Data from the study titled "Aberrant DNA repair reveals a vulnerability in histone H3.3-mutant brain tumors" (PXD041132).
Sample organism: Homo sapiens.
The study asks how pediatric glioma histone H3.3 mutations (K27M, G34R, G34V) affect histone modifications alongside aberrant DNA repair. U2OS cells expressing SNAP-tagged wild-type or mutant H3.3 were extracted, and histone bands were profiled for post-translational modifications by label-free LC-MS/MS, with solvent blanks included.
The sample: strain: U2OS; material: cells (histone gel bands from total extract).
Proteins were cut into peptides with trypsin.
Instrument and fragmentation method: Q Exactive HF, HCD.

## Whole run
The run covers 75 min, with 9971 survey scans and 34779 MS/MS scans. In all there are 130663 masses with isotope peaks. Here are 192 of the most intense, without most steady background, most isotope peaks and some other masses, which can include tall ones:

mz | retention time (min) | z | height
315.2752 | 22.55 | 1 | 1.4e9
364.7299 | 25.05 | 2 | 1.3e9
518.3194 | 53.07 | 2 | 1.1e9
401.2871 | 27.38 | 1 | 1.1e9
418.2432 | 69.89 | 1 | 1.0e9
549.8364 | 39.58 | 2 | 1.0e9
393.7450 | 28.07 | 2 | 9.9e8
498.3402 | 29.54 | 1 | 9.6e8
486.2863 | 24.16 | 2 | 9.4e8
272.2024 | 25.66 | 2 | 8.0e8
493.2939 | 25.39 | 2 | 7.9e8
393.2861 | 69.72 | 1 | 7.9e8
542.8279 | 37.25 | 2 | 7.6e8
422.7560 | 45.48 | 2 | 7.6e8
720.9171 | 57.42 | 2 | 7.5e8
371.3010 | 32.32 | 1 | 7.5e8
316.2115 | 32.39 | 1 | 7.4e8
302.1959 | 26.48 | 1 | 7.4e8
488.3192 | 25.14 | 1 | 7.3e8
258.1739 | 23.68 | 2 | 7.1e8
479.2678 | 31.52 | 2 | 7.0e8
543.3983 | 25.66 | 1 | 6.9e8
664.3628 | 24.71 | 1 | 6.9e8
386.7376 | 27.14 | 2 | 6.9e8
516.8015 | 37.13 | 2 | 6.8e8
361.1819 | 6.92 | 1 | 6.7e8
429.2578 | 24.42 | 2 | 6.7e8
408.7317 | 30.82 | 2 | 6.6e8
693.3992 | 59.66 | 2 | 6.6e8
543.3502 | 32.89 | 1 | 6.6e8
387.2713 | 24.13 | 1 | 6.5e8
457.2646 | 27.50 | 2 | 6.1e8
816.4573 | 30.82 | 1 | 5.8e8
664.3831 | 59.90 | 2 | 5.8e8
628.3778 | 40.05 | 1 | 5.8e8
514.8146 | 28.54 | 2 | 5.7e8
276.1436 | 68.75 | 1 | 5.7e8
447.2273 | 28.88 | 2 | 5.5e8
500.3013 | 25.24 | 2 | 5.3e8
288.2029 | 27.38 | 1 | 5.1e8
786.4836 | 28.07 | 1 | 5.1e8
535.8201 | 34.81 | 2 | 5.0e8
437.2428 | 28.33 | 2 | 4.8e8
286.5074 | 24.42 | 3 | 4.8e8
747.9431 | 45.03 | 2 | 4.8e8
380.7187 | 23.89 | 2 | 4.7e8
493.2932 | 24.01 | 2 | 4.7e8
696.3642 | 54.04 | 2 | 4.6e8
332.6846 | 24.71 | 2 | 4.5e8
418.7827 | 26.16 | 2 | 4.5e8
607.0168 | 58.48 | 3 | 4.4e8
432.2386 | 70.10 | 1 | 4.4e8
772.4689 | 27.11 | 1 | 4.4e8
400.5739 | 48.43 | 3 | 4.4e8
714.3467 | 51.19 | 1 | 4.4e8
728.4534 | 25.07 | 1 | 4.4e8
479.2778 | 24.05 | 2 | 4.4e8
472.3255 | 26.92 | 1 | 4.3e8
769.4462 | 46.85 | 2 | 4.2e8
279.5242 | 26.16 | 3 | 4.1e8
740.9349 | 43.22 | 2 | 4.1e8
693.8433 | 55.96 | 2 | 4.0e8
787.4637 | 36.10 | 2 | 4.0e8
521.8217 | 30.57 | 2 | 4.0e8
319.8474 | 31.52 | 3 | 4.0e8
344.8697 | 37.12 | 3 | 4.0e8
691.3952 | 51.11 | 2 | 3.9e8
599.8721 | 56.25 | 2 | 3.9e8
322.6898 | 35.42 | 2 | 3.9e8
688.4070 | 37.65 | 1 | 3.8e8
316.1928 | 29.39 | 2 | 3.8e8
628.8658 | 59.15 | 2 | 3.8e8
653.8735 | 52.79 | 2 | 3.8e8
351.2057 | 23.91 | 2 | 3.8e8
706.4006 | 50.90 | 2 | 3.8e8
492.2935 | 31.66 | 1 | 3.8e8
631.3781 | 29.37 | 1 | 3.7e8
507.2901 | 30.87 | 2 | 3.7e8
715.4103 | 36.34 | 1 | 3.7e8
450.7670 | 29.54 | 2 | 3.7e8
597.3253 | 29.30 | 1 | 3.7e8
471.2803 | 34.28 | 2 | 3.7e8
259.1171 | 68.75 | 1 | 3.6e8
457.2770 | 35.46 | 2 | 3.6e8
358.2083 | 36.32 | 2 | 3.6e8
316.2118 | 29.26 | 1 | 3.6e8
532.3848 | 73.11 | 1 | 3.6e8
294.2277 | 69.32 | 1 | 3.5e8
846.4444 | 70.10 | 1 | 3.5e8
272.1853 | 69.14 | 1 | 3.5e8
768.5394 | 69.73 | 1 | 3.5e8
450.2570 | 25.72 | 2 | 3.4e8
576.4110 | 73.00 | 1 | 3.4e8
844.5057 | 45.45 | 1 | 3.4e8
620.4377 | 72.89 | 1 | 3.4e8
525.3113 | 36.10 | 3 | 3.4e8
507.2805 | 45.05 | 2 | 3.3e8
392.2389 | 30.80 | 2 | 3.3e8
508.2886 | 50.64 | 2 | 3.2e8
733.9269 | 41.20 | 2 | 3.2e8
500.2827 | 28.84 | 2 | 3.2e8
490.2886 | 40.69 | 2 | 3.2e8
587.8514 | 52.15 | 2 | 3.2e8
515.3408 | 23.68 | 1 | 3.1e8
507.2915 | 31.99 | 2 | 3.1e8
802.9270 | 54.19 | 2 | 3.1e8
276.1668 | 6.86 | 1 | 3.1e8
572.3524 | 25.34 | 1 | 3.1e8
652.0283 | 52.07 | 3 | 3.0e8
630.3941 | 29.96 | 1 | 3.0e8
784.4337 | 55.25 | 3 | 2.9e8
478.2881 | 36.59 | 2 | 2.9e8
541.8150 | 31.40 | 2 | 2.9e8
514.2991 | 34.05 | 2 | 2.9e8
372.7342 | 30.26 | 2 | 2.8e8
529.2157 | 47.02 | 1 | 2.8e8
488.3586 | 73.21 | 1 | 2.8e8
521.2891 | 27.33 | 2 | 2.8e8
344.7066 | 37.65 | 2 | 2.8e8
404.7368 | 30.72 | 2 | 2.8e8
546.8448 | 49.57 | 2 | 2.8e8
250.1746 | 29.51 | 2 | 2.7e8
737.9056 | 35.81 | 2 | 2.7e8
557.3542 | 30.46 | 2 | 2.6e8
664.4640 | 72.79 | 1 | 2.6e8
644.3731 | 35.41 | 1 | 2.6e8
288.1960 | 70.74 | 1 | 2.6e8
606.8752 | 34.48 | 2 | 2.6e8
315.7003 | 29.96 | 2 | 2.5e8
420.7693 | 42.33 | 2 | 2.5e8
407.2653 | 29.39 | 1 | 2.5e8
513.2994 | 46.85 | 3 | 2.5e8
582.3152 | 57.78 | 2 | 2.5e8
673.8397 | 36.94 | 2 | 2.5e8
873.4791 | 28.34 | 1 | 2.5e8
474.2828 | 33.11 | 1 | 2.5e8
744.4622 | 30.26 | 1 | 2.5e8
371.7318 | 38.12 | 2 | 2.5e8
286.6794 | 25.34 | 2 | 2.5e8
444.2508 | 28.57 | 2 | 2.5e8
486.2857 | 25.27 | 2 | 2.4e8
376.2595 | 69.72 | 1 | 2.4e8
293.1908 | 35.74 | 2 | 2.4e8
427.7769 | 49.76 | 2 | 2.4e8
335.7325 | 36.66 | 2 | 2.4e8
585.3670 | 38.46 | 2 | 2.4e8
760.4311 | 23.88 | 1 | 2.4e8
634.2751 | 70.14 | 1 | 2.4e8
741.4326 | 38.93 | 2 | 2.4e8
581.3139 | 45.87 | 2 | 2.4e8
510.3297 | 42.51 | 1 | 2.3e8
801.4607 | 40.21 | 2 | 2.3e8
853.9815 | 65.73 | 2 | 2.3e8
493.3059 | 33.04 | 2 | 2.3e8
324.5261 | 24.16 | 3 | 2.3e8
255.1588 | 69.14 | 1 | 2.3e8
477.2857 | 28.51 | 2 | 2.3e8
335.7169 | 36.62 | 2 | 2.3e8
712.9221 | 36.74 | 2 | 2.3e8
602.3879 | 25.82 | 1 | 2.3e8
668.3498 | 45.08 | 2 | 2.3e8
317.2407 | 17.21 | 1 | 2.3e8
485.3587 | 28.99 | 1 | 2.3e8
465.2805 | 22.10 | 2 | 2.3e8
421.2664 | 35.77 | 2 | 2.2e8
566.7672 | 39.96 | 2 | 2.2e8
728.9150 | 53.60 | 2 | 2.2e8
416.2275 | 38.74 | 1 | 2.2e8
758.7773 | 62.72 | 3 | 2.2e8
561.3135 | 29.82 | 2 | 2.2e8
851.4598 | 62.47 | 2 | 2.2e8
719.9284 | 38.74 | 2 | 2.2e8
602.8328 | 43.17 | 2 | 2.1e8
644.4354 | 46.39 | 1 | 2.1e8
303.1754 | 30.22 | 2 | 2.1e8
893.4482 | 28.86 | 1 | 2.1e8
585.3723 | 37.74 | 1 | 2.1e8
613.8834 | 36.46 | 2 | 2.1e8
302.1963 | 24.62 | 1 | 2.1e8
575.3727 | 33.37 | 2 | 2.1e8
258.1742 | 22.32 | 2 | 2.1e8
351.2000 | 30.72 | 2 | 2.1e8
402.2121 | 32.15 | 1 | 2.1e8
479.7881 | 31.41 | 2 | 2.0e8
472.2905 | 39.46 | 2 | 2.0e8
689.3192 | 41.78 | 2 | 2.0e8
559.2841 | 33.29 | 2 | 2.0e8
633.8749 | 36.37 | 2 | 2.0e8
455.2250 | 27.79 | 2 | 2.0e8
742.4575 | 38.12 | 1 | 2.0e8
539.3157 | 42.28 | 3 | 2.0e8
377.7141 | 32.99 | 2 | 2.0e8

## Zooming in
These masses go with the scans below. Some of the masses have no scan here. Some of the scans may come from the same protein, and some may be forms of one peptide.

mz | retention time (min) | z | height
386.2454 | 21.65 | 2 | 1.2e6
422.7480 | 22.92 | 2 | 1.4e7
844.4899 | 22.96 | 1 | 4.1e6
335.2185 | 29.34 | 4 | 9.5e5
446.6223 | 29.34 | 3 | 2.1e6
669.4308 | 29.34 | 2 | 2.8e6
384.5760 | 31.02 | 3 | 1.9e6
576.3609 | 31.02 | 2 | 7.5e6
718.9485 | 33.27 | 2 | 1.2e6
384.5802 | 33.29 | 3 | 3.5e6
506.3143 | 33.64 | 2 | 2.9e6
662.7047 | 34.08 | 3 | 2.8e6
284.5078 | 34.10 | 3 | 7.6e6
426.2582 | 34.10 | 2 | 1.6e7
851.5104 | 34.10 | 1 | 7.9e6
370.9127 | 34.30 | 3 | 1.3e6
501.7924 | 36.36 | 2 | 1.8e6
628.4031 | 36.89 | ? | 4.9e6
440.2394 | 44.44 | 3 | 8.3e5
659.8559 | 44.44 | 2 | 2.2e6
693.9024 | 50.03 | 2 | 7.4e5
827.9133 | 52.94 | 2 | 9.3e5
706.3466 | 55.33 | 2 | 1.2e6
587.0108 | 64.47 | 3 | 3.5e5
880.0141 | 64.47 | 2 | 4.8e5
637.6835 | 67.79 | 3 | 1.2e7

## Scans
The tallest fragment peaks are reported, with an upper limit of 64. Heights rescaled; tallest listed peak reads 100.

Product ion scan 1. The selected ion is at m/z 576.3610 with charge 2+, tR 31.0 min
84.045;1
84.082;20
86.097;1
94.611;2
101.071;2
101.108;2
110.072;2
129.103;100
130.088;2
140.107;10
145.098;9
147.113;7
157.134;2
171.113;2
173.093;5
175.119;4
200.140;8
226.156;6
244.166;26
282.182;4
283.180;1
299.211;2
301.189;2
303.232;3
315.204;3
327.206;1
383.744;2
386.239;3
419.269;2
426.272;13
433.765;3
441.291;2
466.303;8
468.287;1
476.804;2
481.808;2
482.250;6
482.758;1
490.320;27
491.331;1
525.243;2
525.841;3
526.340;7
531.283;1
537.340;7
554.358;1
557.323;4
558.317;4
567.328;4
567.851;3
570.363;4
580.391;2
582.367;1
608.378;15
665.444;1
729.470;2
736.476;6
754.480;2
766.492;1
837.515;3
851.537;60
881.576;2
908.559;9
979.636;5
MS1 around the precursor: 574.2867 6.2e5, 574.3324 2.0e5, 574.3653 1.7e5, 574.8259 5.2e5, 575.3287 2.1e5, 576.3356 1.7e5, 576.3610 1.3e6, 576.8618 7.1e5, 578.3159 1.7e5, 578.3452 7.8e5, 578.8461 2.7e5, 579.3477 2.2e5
Annotated peaks:
147.11 y1 +K
244.17 y2 +P
315.20 y3 +A
386.24 y4 +A
570.36 y5 +K[Propionyl]
754.48 y6 +K[Propionyl]
851.54 y7 +P
426.27 y7++
979.64 y8 +K
490.32 y8++
525.84 y9++ +A
173.09 b2 +TA
301.19 b3 +K
582.37 b5 +PK[Propionyl]
766.49 b6 +K[Propionyl]
383.74 b6++
837.52 b7 +A
419.27 b7++
908.56 b8 +A
129.10 y1-H2O
130.09 y1-NH3
226.16 y2-H2O
481.81 y8-NH3++
283.18 b3-H2O
145.10 a2
567.85 p-NH3++
200.14 int(AK)
282.18 int(PK[Propionyl])
327.21 int(K[Propionyl]AA)
466.30 int(PK[Propionyl]K[Propionyl])
537.34 int(PK[Propionyl]K[Propionyl]A)
608.38 int(PK[Propionyl]K[Propionyl]AA)
84.08 Imm-K-NH3
101.11 Imm-K
Matches:
1. TAKPK[Propionyl]K[Propionyl]AAPK - very likely, 90%

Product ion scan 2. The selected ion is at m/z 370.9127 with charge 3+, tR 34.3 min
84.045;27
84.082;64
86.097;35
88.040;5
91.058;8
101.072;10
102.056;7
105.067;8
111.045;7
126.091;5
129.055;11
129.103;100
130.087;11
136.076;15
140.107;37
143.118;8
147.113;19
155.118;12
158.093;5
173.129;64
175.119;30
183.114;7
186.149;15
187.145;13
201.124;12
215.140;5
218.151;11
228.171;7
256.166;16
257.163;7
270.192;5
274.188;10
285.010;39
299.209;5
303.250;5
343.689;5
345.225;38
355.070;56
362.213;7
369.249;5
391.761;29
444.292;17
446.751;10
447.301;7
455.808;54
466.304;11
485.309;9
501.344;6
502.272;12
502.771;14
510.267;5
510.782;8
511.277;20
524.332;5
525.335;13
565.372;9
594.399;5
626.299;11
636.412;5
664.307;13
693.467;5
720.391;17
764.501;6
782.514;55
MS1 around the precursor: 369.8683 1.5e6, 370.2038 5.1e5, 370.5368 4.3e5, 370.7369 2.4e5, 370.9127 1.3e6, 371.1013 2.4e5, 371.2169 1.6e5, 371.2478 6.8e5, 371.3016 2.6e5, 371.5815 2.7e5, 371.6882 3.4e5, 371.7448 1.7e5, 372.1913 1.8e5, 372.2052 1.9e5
Annotated peaks:
147.11 y1 +K
218.15 y2 +A
501.34 y4 +K[Propionyl]V
782.51 y6 +PK[Propionyl]
391.76 y6++
455.81 y7++ +K
201.12 b2 +TV
447.30 b7++
129.10 y1-H2O
130.09 y1-NH3
299.21 y3-H2O
183.11 b2-H2O
173.13 a2
466.30 int(PK[Propionyl]K[Propionyl])
565.37 int(PK[Propionyl]K[Propionyl]V)
594.40 int(KPK[Propionyl]K[Propionyl])
636.41 int(PK[Propionyl]K[Propionyl]VA)
84.08 Imm-K-NH3
Matches:
1. TVKPK[Propionyl]K[Propionyl]VAK - likely, 80%
2. something unlisted - long shot, 20%

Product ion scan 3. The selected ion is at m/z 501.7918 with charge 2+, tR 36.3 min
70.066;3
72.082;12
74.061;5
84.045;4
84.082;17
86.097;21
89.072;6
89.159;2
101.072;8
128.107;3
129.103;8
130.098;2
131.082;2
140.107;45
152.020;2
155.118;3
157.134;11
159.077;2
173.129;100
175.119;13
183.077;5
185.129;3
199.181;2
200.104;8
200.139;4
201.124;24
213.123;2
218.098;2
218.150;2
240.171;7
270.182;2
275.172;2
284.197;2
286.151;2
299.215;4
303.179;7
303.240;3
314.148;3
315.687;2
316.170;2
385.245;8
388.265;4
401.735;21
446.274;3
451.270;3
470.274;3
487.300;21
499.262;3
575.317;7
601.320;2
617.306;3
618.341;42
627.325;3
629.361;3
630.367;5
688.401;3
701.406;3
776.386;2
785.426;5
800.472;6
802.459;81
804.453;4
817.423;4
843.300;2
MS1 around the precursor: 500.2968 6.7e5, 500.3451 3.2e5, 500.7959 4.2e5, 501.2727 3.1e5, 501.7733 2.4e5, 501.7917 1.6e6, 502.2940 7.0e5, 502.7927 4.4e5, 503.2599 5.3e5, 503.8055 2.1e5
Annotated peaks:
175.12 y1 +R
303.18 y2 +Q
487.30 y3 +K[Propionyl]
618.34 y4 +M
802.46 y5 +K[Propionyl]
401.74 y5++
451.27 y6++ +V
201.12 b2 +TV
385.25 b3 +K[Propionyl]
286.15 y2-NH3
470.27 y3-NH3
601.32 y4-NH3
499.26 b4-NH3
74.06 a1
173.13 a2
284.20 int(VK[Propionyl])
316.17 int(K[Propionyl]M)
72.08 Imm-V
84.05 Imm-Q-NH3
101.07 Imm-Q
Matches:
1. TVK[Propionyl]MK[Propionyl]QR - very likely, 90%

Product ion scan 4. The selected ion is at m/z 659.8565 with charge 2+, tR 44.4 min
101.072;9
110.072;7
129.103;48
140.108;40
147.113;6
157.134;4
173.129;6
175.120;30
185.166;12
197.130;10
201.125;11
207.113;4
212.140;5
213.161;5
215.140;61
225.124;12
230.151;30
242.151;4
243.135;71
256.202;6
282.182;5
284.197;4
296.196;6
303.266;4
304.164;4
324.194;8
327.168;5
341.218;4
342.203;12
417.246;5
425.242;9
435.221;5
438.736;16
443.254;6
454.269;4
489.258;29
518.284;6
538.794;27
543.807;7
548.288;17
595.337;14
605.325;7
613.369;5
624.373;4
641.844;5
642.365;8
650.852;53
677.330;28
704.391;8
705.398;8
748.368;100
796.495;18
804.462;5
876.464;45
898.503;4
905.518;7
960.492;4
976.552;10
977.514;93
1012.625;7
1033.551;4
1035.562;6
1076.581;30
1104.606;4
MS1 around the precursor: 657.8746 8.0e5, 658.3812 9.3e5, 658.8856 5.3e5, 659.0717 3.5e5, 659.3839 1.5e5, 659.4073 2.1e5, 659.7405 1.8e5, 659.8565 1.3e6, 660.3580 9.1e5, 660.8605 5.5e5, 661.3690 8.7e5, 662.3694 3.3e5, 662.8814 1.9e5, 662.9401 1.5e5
Annotated peaks:
175.12 y1 +R
304.16 y2 +E
417.25 y3 +L
548.29 y4 +M
677.33 y5 +E
748.37 y6 +A
876.46 y7 +K
438.74 y7++
977.51 y8 +T
489.26 y8++
1076.58 y9 +V
538.79 y9++
595.34 y10++ +L
243.14 b2 +EL
342.20 b3 +V
443.25 b4 +T
960.49 y8-NH3
225.12 b2-H2O
324.19 b3-H2O
425.24 b4-H2O
624.37 b6-H2O
215.14 a2
650.85 p-H2O++
173.13 int(VT-CO)
185.17 int(LV-CO)
201.13 int(VT)
212.14 int(TK-H2O)
213.16 int(LV)
230.15 int(TK)
Matches:
1. ELVTKAEMLER - near certain, 99%

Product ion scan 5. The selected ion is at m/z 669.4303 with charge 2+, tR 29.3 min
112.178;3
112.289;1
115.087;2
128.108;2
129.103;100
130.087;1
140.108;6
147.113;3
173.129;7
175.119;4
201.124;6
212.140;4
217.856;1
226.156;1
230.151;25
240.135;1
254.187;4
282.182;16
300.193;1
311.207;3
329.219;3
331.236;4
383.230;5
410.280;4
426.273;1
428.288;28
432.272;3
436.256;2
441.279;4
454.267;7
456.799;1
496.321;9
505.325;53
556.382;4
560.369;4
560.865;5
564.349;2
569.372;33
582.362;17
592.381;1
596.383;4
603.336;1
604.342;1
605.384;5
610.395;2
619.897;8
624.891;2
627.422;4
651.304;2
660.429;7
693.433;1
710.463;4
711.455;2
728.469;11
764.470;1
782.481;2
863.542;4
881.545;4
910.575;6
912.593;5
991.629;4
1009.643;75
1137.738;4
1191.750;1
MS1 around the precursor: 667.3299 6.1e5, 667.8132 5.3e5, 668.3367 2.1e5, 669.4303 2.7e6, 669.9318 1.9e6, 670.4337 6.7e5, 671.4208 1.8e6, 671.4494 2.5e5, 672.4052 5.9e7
Annotated peaks:
147.11 y1 +K
331.24 y2 +K[Propionyl]
428.29 y3 +P
556.38 y4 +K
627.42 y5 +A
728.47 y6 +T
912.59 y7 +K[Propionyl]
456.80 y7++
1009.64 y8 +P
505.33 y8++
1137.74 y9 +K
569.37 y9++
619.90 y10++ +T
201.12 b2 +VT
329.22 b3 +K
426.27 b4 +P
610.40 b5 +K[Propionyl]
782.48 b7 +TA
910.58 b8 +K
1191.75 b10 +PK[Propionyl]
596.38 b10++
129.10 y1-H2O
130.09 y1-NH3
410.28 y3-H2O
710.46 y6-H2O
991.63 y8-H2O
496.32 y8-H2O++
560.37 y9-H2O++
560.87 y9-NH3++
311.21 b3-H2O
592.38 b5-H2O
693.43 b6-H2O
764.47 b7-H2O
383.23 b7-NH3++
173.13 a2
660.43 p-H2O++
212.14 int(TK-H2O)
226.16 int(KP)
230.15 int(TK)
254.19 int(PK[Propionyl]-CO)
282.18 int(PK[Propionyl])
454.27 int(PK[Propionyl]TA)
582.36 int(PK[Propionyl]TAK)
Matches:
1. VTKPK[Propionyl]TAKPK[Propionyl]K - very likely, 90%

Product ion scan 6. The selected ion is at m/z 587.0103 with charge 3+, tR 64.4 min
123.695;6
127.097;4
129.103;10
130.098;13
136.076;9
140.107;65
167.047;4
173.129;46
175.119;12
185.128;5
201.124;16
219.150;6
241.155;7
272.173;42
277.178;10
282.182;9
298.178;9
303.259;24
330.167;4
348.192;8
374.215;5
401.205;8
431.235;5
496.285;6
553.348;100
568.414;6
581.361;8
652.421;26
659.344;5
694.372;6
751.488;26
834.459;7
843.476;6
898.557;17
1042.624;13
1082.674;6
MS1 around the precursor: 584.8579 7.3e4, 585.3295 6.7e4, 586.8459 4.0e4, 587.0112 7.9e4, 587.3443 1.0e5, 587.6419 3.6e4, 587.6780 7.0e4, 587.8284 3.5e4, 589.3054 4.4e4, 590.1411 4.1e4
Annotated peaks:
175.12 y1 +R
272.17 y2 +P
553.35 y4 +PK[Propionyl]
277.18 y4++
652.42 y5 +V
751.49 y6 +V
898.56 y7 +F
1082.67 y8 +K[Propionyl]
201.12 b2 +TV
330.17 b3 +E
401.21 b4 +A
431.24 b7++ +LYK[Propionyl]
496.29 b5-H2O
659.34 b6-H2O
173.13 a2
185.13 int(AL)
282.18 int(PK[Propionyl])
348.19 int(YK[Propionyl])
136.08 Imm-Y
Matches:
1. TVEALYK[Propionyl]FVVPK[Propionyl]PR - very likely, 90%

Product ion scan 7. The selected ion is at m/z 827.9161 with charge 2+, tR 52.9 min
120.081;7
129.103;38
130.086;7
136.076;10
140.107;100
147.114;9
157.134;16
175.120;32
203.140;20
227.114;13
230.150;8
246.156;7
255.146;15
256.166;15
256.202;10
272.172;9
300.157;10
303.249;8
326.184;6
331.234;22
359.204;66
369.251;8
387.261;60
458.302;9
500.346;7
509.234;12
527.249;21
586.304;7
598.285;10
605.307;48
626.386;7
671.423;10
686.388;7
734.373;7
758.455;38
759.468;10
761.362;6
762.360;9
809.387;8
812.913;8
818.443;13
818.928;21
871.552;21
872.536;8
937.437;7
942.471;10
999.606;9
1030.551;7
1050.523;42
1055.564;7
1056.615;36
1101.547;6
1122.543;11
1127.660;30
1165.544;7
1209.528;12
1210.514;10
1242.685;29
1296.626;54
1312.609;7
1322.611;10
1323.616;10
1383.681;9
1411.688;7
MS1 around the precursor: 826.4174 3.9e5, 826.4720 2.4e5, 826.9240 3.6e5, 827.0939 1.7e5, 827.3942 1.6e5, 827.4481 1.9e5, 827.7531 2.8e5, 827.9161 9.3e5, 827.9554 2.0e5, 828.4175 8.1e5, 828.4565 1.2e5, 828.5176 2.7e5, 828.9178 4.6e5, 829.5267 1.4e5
Annotated peaks:
175.12 y1 +R
272.17 y2 +P
359.20 y3 +S
809.39 y7
937.44 y8 +Q
1050.52 y9 +L
1165.54 y10 +D
1312.61 y11 +F
1411.69 y12 +V
605.31 b5
1296.63 b11
255.15 y2-NH3
227.11 b2-NH3
326.18 b3-NH3
120.08 Imm-F
Matches:
1. SRVFDLQFSTDSPR - near certain, 99%

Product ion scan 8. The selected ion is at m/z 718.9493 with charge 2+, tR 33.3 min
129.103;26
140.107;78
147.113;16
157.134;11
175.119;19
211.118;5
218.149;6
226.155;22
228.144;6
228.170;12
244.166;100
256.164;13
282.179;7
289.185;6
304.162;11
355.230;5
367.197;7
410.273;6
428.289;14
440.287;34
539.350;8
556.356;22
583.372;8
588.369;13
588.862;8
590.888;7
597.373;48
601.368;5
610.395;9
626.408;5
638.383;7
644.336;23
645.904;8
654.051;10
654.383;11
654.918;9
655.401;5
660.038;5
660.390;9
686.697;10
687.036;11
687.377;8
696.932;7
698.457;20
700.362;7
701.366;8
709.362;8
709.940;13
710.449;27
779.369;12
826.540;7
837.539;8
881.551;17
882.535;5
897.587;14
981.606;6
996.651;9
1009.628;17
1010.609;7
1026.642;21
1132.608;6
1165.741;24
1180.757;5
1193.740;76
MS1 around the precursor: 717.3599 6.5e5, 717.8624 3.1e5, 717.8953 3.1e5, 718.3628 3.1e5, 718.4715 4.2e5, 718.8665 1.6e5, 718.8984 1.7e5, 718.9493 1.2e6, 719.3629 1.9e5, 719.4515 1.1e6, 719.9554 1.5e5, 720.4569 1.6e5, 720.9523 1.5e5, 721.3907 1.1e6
Annotated peaks:
147.11 y1 +K
244.17 y2 +P
428.29 y3 +K[Propionyl]
881.55 y7
228.14 b2 +AR
556.36 b5 +VTK
837.54 b7 +PK[Propionyl]
1009.63 b9 +TA
1193.74 b10 +K[Propionyl]
597.37 b10++
645.90 b11++ +P
129.10 y1-H2O
226.16 y2-H2O
211.12 b2-NH3
588.37 b10-H2O++
588.86 b10-NH3++
1165.74 a10
709.94 p-H2O++
710.45 p-NH3++
228.17 int(AK[Propionyl]-CO)
256.16 int(AK[Propionyl])
Matches:
1. ARVTKPK[Propionyl]TAK[Propionyl]PK - very likely, 85%
2. something unlisted - long shot, 15%

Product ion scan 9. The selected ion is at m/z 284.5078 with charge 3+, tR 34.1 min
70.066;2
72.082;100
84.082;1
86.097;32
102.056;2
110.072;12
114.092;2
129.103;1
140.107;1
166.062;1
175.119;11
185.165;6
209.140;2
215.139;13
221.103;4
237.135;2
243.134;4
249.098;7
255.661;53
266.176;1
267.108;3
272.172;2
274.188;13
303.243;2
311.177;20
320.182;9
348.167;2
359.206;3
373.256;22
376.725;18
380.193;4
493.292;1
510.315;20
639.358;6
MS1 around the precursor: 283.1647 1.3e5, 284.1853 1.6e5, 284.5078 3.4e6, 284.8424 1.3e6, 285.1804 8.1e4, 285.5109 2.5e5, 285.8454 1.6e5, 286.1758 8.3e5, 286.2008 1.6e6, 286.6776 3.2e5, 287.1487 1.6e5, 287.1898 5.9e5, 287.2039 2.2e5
Annotated peaks:
175.12 y1 +R
274.19 y2 +V
373.26 y3 +V
510.32 y4 +H
255.66 y4++
639.36 y5 +E
320.18 y5++
376.73 y6++ +L
493.29 y4-NH3
311.18 y5-H2O++
185.17 a2
209.14 int(HV-CO)
215.14 int(LE-CO)
237.14 int(HV)
243.13 int(LE)
249.10 int(EH-H2O)
267.11 int(EH)
380.19 int(LEH)
72.08 Imm-V
86.10 Imm-L/I
102.06 Imm-E
110.07 Imm-H
Matches:
1. VLEHVVR - near certain, 99%

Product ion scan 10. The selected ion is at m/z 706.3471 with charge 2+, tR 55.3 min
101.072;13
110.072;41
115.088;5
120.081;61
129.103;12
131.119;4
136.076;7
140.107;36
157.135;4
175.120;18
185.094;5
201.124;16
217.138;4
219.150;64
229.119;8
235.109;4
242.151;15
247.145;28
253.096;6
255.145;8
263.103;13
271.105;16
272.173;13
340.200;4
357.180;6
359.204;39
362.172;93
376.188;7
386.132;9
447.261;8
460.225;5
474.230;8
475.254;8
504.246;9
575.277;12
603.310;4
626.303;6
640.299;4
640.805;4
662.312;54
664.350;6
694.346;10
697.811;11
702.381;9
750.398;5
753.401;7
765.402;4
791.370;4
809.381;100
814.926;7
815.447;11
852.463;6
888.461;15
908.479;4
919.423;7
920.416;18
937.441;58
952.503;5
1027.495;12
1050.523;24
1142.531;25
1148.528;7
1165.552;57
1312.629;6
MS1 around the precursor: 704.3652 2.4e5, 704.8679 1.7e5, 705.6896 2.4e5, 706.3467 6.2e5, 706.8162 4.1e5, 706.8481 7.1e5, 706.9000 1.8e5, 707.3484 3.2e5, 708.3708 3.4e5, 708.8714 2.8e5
Relative to scan 7, the neutral mass is about 243.14 Da lighter. The peaks in common include that scan's y1, y2, y3, y7, y8, y9, y10 and y11. Shifted by that mass: that scan's b5 to 362.17 (b3 here).
Annotated peaks:
175.12 y1 +R
272.17 y2 +P
359.20 y3 +S
474.23 y4 +D
575.28 y5 +T
662.31 y6 +S
809.38 y7 +F
937.44 y8 +Q
1050.52 y9 +L
1165.55 y10 +D
1312.63 y11 +F
247.15 b2 +VF
362.17 b3 +D
475.25 b4 +L
603.31 b5 +Q
255.15 y2-NH3
791.37 y7-H2O
919.42 y8-H2O
920.42 y8-NH3
1148.53 y10-NH3
219.15 a2
447.26 a4
185.09 int(SP)
201.12 int(DL-CO)
229.12 int(DL)
235.11 int(FS)
242.15 int(LQ)
263.10 int(FD)
357.18 int(DLQ)
376.19 int(FDL)
504.25 int(FDLQ)
101.07 Imm-Q
120.08 Imm-F
Matches:
1. VFDLQFSTDSPR - near certain, 99%

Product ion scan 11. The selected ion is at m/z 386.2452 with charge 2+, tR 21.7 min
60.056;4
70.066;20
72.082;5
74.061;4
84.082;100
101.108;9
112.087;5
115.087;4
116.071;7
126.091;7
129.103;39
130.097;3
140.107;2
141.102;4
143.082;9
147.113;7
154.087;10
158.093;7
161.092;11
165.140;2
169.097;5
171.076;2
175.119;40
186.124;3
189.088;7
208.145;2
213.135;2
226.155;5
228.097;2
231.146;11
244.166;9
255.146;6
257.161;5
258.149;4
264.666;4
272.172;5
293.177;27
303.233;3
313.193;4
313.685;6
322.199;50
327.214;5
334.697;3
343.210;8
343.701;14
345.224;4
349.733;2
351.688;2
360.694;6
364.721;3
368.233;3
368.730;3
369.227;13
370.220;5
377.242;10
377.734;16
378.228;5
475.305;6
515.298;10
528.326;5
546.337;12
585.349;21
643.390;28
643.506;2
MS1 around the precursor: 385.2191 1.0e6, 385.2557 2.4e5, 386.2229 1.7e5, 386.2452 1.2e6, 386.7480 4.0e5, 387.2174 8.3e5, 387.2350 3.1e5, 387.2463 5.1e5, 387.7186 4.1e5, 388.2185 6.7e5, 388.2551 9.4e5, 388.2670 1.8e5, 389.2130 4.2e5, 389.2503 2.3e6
Annotated peaks:
147.11 y1 +K
475.31 y4 +ATR
546.34 y5 +A
643.39 y6 +P
322.20 y6++
226.16 b2 +KP
368.23 b4 +AA
313.19 b6++ +TR
129.10 y1-H2O
528.33 y5-H2O
264.67 y5-H2O++
313.69 y6-NH3++
208.15 b2-H2O
101.11 a1
377.24 p-H2O++
377.73 p-NH3++
70.07 Imm-P
74.06 Imm-T
84.08 Imm-K-NH3
112.09 Imm-R-NH3
Matches:
1. KPAATRK - near certain, 98%

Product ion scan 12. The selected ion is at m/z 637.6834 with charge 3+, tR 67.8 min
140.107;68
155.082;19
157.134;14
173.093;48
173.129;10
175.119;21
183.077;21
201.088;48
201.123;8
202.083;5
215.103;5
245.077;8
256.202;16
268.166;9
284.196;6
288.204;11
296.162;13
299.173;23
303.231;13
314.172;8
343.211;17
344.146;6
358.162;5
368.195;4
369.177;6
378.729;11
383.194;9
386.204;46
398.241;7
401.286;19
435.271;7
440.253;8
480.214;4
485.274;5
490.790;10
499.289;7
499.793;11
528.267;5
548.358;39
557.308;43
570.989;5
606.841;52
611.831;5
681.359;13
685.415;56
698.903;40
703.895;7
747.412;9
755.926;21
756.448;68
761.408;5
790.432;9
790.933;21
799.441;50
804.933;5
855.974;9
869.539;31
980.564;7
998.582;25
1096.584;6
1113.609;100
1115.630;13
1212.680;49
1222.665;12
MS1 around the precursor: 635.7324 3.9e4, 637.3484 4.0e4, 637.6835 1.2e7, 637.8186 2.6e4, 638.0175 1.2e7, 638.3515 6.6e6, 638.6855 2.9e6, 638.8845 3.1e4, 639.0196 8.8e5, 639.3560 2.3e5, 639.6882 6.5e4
Annotated peaks:
175.12 y1 +R
288.20 y2 +L
401.29 y3 +L
548.36 y4 +F
685.42 y5 +H
343.21 y5++
756.45 y6 +A
378.73 y6++
869.54 y7 +L
435.27 y7++
998.58 y8 +E
499.79 y8++
1113.61 y9 +D
557.31 y9++
1212.68 y10 +V
606.84 y10++
698.90 y11++ +K[Propionyl]
755.93 y12++ +N
799.44 y13++ +S
855.97 y14++ +L
570.99 y14+++
201.09 b2 +EA
314.17 b3 +L
980.56 y8-H2O
490.79 y8-H2O++
1096.58 y9-NH3
747.41 y12-NH3++
790.43 y13-H2O++
790.93 y13-NH3++
183.08 b2-H2O
296.16 b3-H2O
383.19 b4-H2O
681.36 b6-H2O
173.09 a2
173.13 int(LS-CO)
201.12 int(LS)
202.08 int(SN)
215.10 int(VD)
245.08 int(DE)
256.20 int(K[Propionyl]V-CO)
284.20 int(K[Propionyl]V)
299.17 int(NK[Propionyl])
344.15 int(VDE)
358.16 int(DEL)
368.20 int(SNK[Propionyl]-H2O)
386.20 int(SNK[Propionyl])
398.24 int(NK[Propionyl]V)
485.27 int(SNK[Propionyl]V)
499.29 int(LSNK[Propionyl])
528.27 int(K[Propionyl]VDE)
Matches:
1. EALSNK[Propionyl]VDELAHFLLR - very likely, 90%

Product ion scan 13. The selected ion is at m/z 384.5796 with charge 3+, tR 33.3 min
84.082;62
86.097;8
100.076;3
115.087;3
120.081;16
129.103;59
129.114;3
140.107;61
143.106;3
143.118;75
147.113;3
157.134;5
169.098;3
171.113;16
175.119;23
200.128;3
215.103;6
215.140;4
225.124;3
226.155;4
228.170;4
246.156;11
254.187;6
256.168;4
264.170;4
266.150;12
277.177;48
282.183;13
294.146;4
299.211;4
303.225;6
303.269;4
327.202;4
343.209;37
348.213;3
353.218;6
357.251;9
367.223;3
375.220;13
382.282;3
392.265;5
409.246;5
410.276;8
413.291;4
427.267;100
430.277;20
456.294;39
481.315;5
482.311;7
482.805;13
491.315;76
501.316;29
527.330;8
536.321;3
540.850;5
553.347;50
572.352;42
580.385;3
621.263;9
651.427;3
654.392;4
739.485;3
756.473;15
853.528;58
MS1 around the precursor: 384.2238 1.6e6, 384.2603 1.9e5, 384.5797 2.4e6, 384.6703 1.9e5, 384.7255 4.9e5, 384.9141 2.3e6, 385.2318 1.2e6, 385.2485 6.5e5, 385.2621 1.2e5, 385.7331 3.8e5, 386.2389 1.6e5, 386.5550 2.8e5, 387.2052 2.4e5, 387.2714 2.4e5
Annotated peaks:
175.12 y1 +R
246.16 y2 +A
430.28 y3 +K[Propionyl]
501.32 y4 +A
572.35 y5 +A
756.47 y6 +K[Propionyl]
853.53 y7 +P
427.27 y7++
491.32 y8++ +K
540.85 y9++ +V
171.11 b2 +AV
299.21 b3 +K
580.39 b5 +PK[Propionyl]
651.43 b6 +A
482.81 y8-NH3++
282.18 b3-NH3
353.22 b7-NH3++
143.12 a2
226.16 int(KP)
228.17 int(VK)
256.17 int(K[Propionyl]A)
327.20 int(K[Propionyl]AA)
410.28 int(KPK[Propionyl])
481.32 int(KPK[Propionyl]A)
84.08 Imm-K-NH3
129.11 Imm-R
Matches:
1. AVKPK[Propionyl]AAK[Propionyl]AR - very likely, 90%

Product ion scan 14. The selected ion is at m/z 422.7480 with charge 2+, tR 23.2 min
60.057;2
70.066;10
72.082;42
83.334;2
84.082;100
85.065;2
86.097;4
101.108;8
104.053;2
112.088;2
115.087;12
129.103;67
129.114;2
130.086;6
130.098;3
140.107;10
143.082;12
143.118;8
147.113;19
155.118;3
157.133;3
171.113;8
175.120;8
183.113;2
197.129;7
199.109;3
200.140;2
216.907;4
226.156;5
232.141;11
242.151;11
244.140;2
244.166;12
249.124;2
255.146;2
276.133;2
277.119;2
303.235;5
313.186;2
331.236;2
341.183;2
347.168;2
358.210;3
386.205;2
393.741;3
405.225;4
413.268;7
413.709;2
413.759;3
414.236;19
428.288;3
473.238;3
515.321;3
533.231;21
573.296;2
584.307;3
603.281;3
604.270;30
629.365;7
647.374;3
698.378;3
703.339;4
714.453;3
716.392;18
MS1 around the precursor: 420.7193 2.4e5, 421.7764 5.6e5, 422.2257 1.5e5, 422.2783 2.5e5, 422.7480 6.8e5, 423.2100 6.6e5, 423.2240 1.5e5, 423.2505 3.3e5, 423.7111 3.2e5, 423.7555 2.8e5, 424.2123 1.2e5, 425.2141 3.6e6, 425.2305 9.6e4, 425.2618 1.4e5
Annotated peaks:
147.11 y1 +K
244.17 y2 +P
358.21 y3 +N
629.37 y5 +SK[Propionyl]
716.39 y6 +S
698.38 b6
129.10 y1-H2O
130.09 y1-NH3
226.16 y2-H2O
341.18 y3-NH3
199.11 b2-NH3
584.31 b5-NH3
101.11 a1
414.24 p-NH3++
70.07 Imm-P
84.08 Imm-K-NH3
Matches:
1. KSSK[Propionyl]NPK - very likely, 90%

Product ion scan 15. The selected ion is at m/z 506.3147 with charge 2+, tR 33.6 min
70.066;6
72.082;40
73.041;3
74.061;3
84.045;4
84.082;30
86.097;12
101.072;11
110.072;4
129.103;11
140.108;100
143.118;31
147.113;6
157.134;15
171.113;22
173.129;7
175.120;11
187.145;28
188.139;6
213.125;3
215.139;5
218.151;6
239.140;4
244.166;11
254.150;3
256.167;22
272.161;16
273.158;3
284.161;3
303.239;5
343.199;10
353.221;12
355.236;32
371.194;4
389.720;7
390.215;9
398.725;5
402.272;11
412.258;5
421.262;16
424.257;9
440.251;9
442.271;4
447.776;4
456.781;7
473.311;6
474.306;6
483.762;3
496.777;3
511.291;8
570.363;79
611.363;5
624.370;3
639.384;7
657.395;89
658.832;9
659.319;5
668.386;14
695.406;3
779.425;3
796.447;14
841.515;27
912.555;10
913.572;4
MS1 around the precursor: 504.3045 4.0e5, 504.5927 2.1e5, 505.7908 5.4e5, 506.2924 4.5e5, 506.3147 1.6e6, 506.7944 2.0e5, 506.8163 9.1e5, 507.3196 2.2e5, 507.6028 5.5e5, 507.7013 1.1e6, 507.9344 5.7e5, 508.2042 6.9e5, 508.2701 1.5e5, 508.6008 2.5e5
Annotated peaks:
147.11 y1 +K
218.15 y2 +A
402.27 y3 +K[Propionyl]
473.31 y4 +A
570.36 y5 +P
657.40 y6 +S
841.52 y7 +K[Propionyl]
421.26 y7++
912.56 y8 +A
456.78 y8++
171.11 b2 +VA
355.24 b3 +K[Propionyl]
442.27 b4 +S
129.10 y1-H2O
639.38 y6-H2O
412.26 y7-H2O++
447.78 y8-H2O++
424.26 b4-H2O
213.13 b4-NH3++
143.12 a2
244.17 int(K[Propionyl]S-CO)
254.15 int(K[Propionyl]S-H2O)
256.17 int(AK[Propionyl])
272.16 int(K[Propionyl]S)
343.20 int(AK[Propionyl]S)
353.22 int(PAK[Propionyl])
440.25 int(AK[Propionyl]SP)
70.07 Imm-P
72.08 Imm-V
84.08 Imm-K-NH3
Matches:
1. VAK[Propionyl]SPAK[Propionyl]AK - very likely, 90%

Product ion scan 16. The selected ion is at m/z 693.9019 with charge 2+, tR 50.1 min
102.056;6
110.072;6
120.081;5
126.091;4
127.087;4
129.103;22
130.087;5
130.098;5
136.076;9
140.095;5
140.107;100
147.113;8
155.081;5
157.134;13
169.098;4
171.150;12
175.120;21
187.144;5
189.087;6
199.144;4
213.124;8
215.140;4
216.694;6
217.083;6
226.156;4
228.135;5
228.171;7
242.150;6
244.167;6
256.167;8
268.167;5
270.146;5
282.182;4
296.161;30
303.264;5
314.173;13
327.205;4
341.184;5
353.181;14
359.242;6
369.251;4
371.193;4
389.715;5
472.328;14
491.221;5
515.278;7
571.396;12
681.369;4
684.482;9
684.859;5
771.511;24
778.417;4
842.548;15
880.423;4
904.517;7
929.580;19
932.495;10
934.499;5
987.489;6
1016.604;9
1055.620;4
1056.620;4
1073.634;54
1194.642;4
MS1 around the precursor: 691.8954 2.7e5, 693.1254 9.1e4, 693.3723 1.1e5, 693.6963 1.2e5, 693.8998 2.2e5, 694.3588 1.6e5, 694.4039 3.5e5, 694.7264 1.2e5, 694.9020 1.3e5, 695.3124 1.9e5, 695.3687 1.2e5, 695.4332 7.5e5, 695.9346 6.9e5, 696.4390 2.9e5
Annotated peaks:
175.12 y1 +R
359.24 y2 +K[Propionyl]
472.33 y3 +L
571.40 y4 +V
684.48 y5 +L
771.51 y6 +S
842.55 y7 +A
929.58 y8 +S
1016.60 y9 +S
1073.63 y10 +G
314.17 b2 +EK[Propionyl]
371.19 b3 +G
1055.62 y10-H2O
296.16 b2-H2O
353.18 b3-H2O
102.06 a1
242.15 int(K[Propionyl]G)
1056.62 y10-H2O isotope
Matches:
1. EK[Propionyl]GSSASLVLK[Propionyl]R - very likely, 90%

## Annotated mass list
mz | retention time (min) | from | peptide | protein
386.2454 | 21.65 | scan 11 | KPAATRK | H1-1 (or a close relative)
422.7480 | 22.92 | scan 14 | KSSK[Propionyl]NPK | H1-1
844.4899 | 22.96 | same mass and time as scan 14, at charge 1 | KSSK[Propionyl]NPK | H1-1
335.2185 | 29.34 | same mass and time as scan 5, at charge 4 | VTKPK[Propionyl]TAKPK[Propionyl]K | H1-1
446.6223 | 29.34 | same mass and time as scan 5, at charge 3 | VTKPK[Propionyl]TAKPK[Propionyl]K | H1-1
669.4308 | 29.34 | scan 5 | VTKPK[Propionyl]TAKPK[Propionyl]K | H1-1
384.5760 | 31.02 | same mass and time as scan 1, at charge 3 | TAKPK[Propionyl]K[Propionyl]AAPK | H1-1
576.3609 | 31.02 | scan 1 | TAKPK[Propionyl]K[Propionyl]AAPK | H1-1
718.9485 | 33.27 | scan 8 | ARVTKPK[Propionyl]TAK[Propionyl]PK | H1-1
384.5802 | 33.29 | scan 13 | AVKPK[Propionyl]AAK[Propionyl]AR | H1-1
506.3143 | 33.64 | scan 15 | VAK[Propionyl]SPAK[Propionyl]AK | H1-1
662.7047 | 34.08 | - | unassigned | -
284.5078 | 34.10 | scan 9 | VLEHVVR | MAGEA4 (or a close relative)
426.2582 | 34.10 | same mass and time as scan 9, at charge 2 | VLEHVVR | MAGEA4 (or a close relative)
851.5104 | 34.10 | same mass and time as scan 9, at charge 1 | VLEHVVR | MAGEA4 (or a close relative)
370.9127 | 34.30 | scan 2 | TVKPK[Propionyl]K[Propionyl]VAK (uncertain) | H1-1, if the peptide is right
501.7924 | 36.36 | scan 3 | TVK[Propionyl]MK[Propionyl]QR | HPF1
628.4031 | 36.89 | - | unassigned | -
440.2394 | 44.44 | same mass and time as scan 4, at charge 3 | ELVTKAEMLER | MAGEA4
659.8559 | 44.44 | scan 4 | ELVTKAEMLER | MAGEA4
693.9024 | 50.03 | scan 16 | EK[Propionyl]GSSASLVLK[Propionyl]R | SLC25A3
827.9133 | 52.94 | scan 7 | SRVFDLQFSTDSPR | NCAPH
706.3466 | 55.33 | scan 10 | VFDLQFSTDSPR | NCAPH
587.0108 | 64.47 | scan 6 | TVEALYK[Propionyl]FVVPK[Propionyl]PR | SLC25A3
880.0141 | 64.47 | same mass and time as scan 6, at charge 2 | TVEALYK[Propionyl]FVVPK[Propionyl]PR | SLC25A3
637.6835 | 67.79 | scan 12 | EALSNK[Propionyl]VDELAHFLLR | MAGEA4

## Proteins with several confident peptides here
- Scans 1, 5, 8, 11, 13, 14 and 15: 7 peptides of Histone H1.1 (H1-1, Q02539). These scans cover residues 158-170 and 180-213 of its 215 residues. 1 of the peptides could also come from a close relative. Scan 2 may belong here too.
- Scans 4, 9 and 12: 3 peptides of Melanoma-associated antigen 4 (MAGEA4, P43358). These scans cover residues 108-123, 129-139 and 287-293 of its 317 residues. 1 of the peptides could also come from a close relative.
- Scans 6 and 16: 2 peptides of Solute carrier family 25 member 3 (SLC25A3, Q00325). These scans cover residues 241-254 and 294-305 of its 362 residues.
- Scans 7 and 10: 2 peptides of Condensin complex subunit 2 (NCAPH, Q15003). These scans cover residues 70-83 of its 741 residues.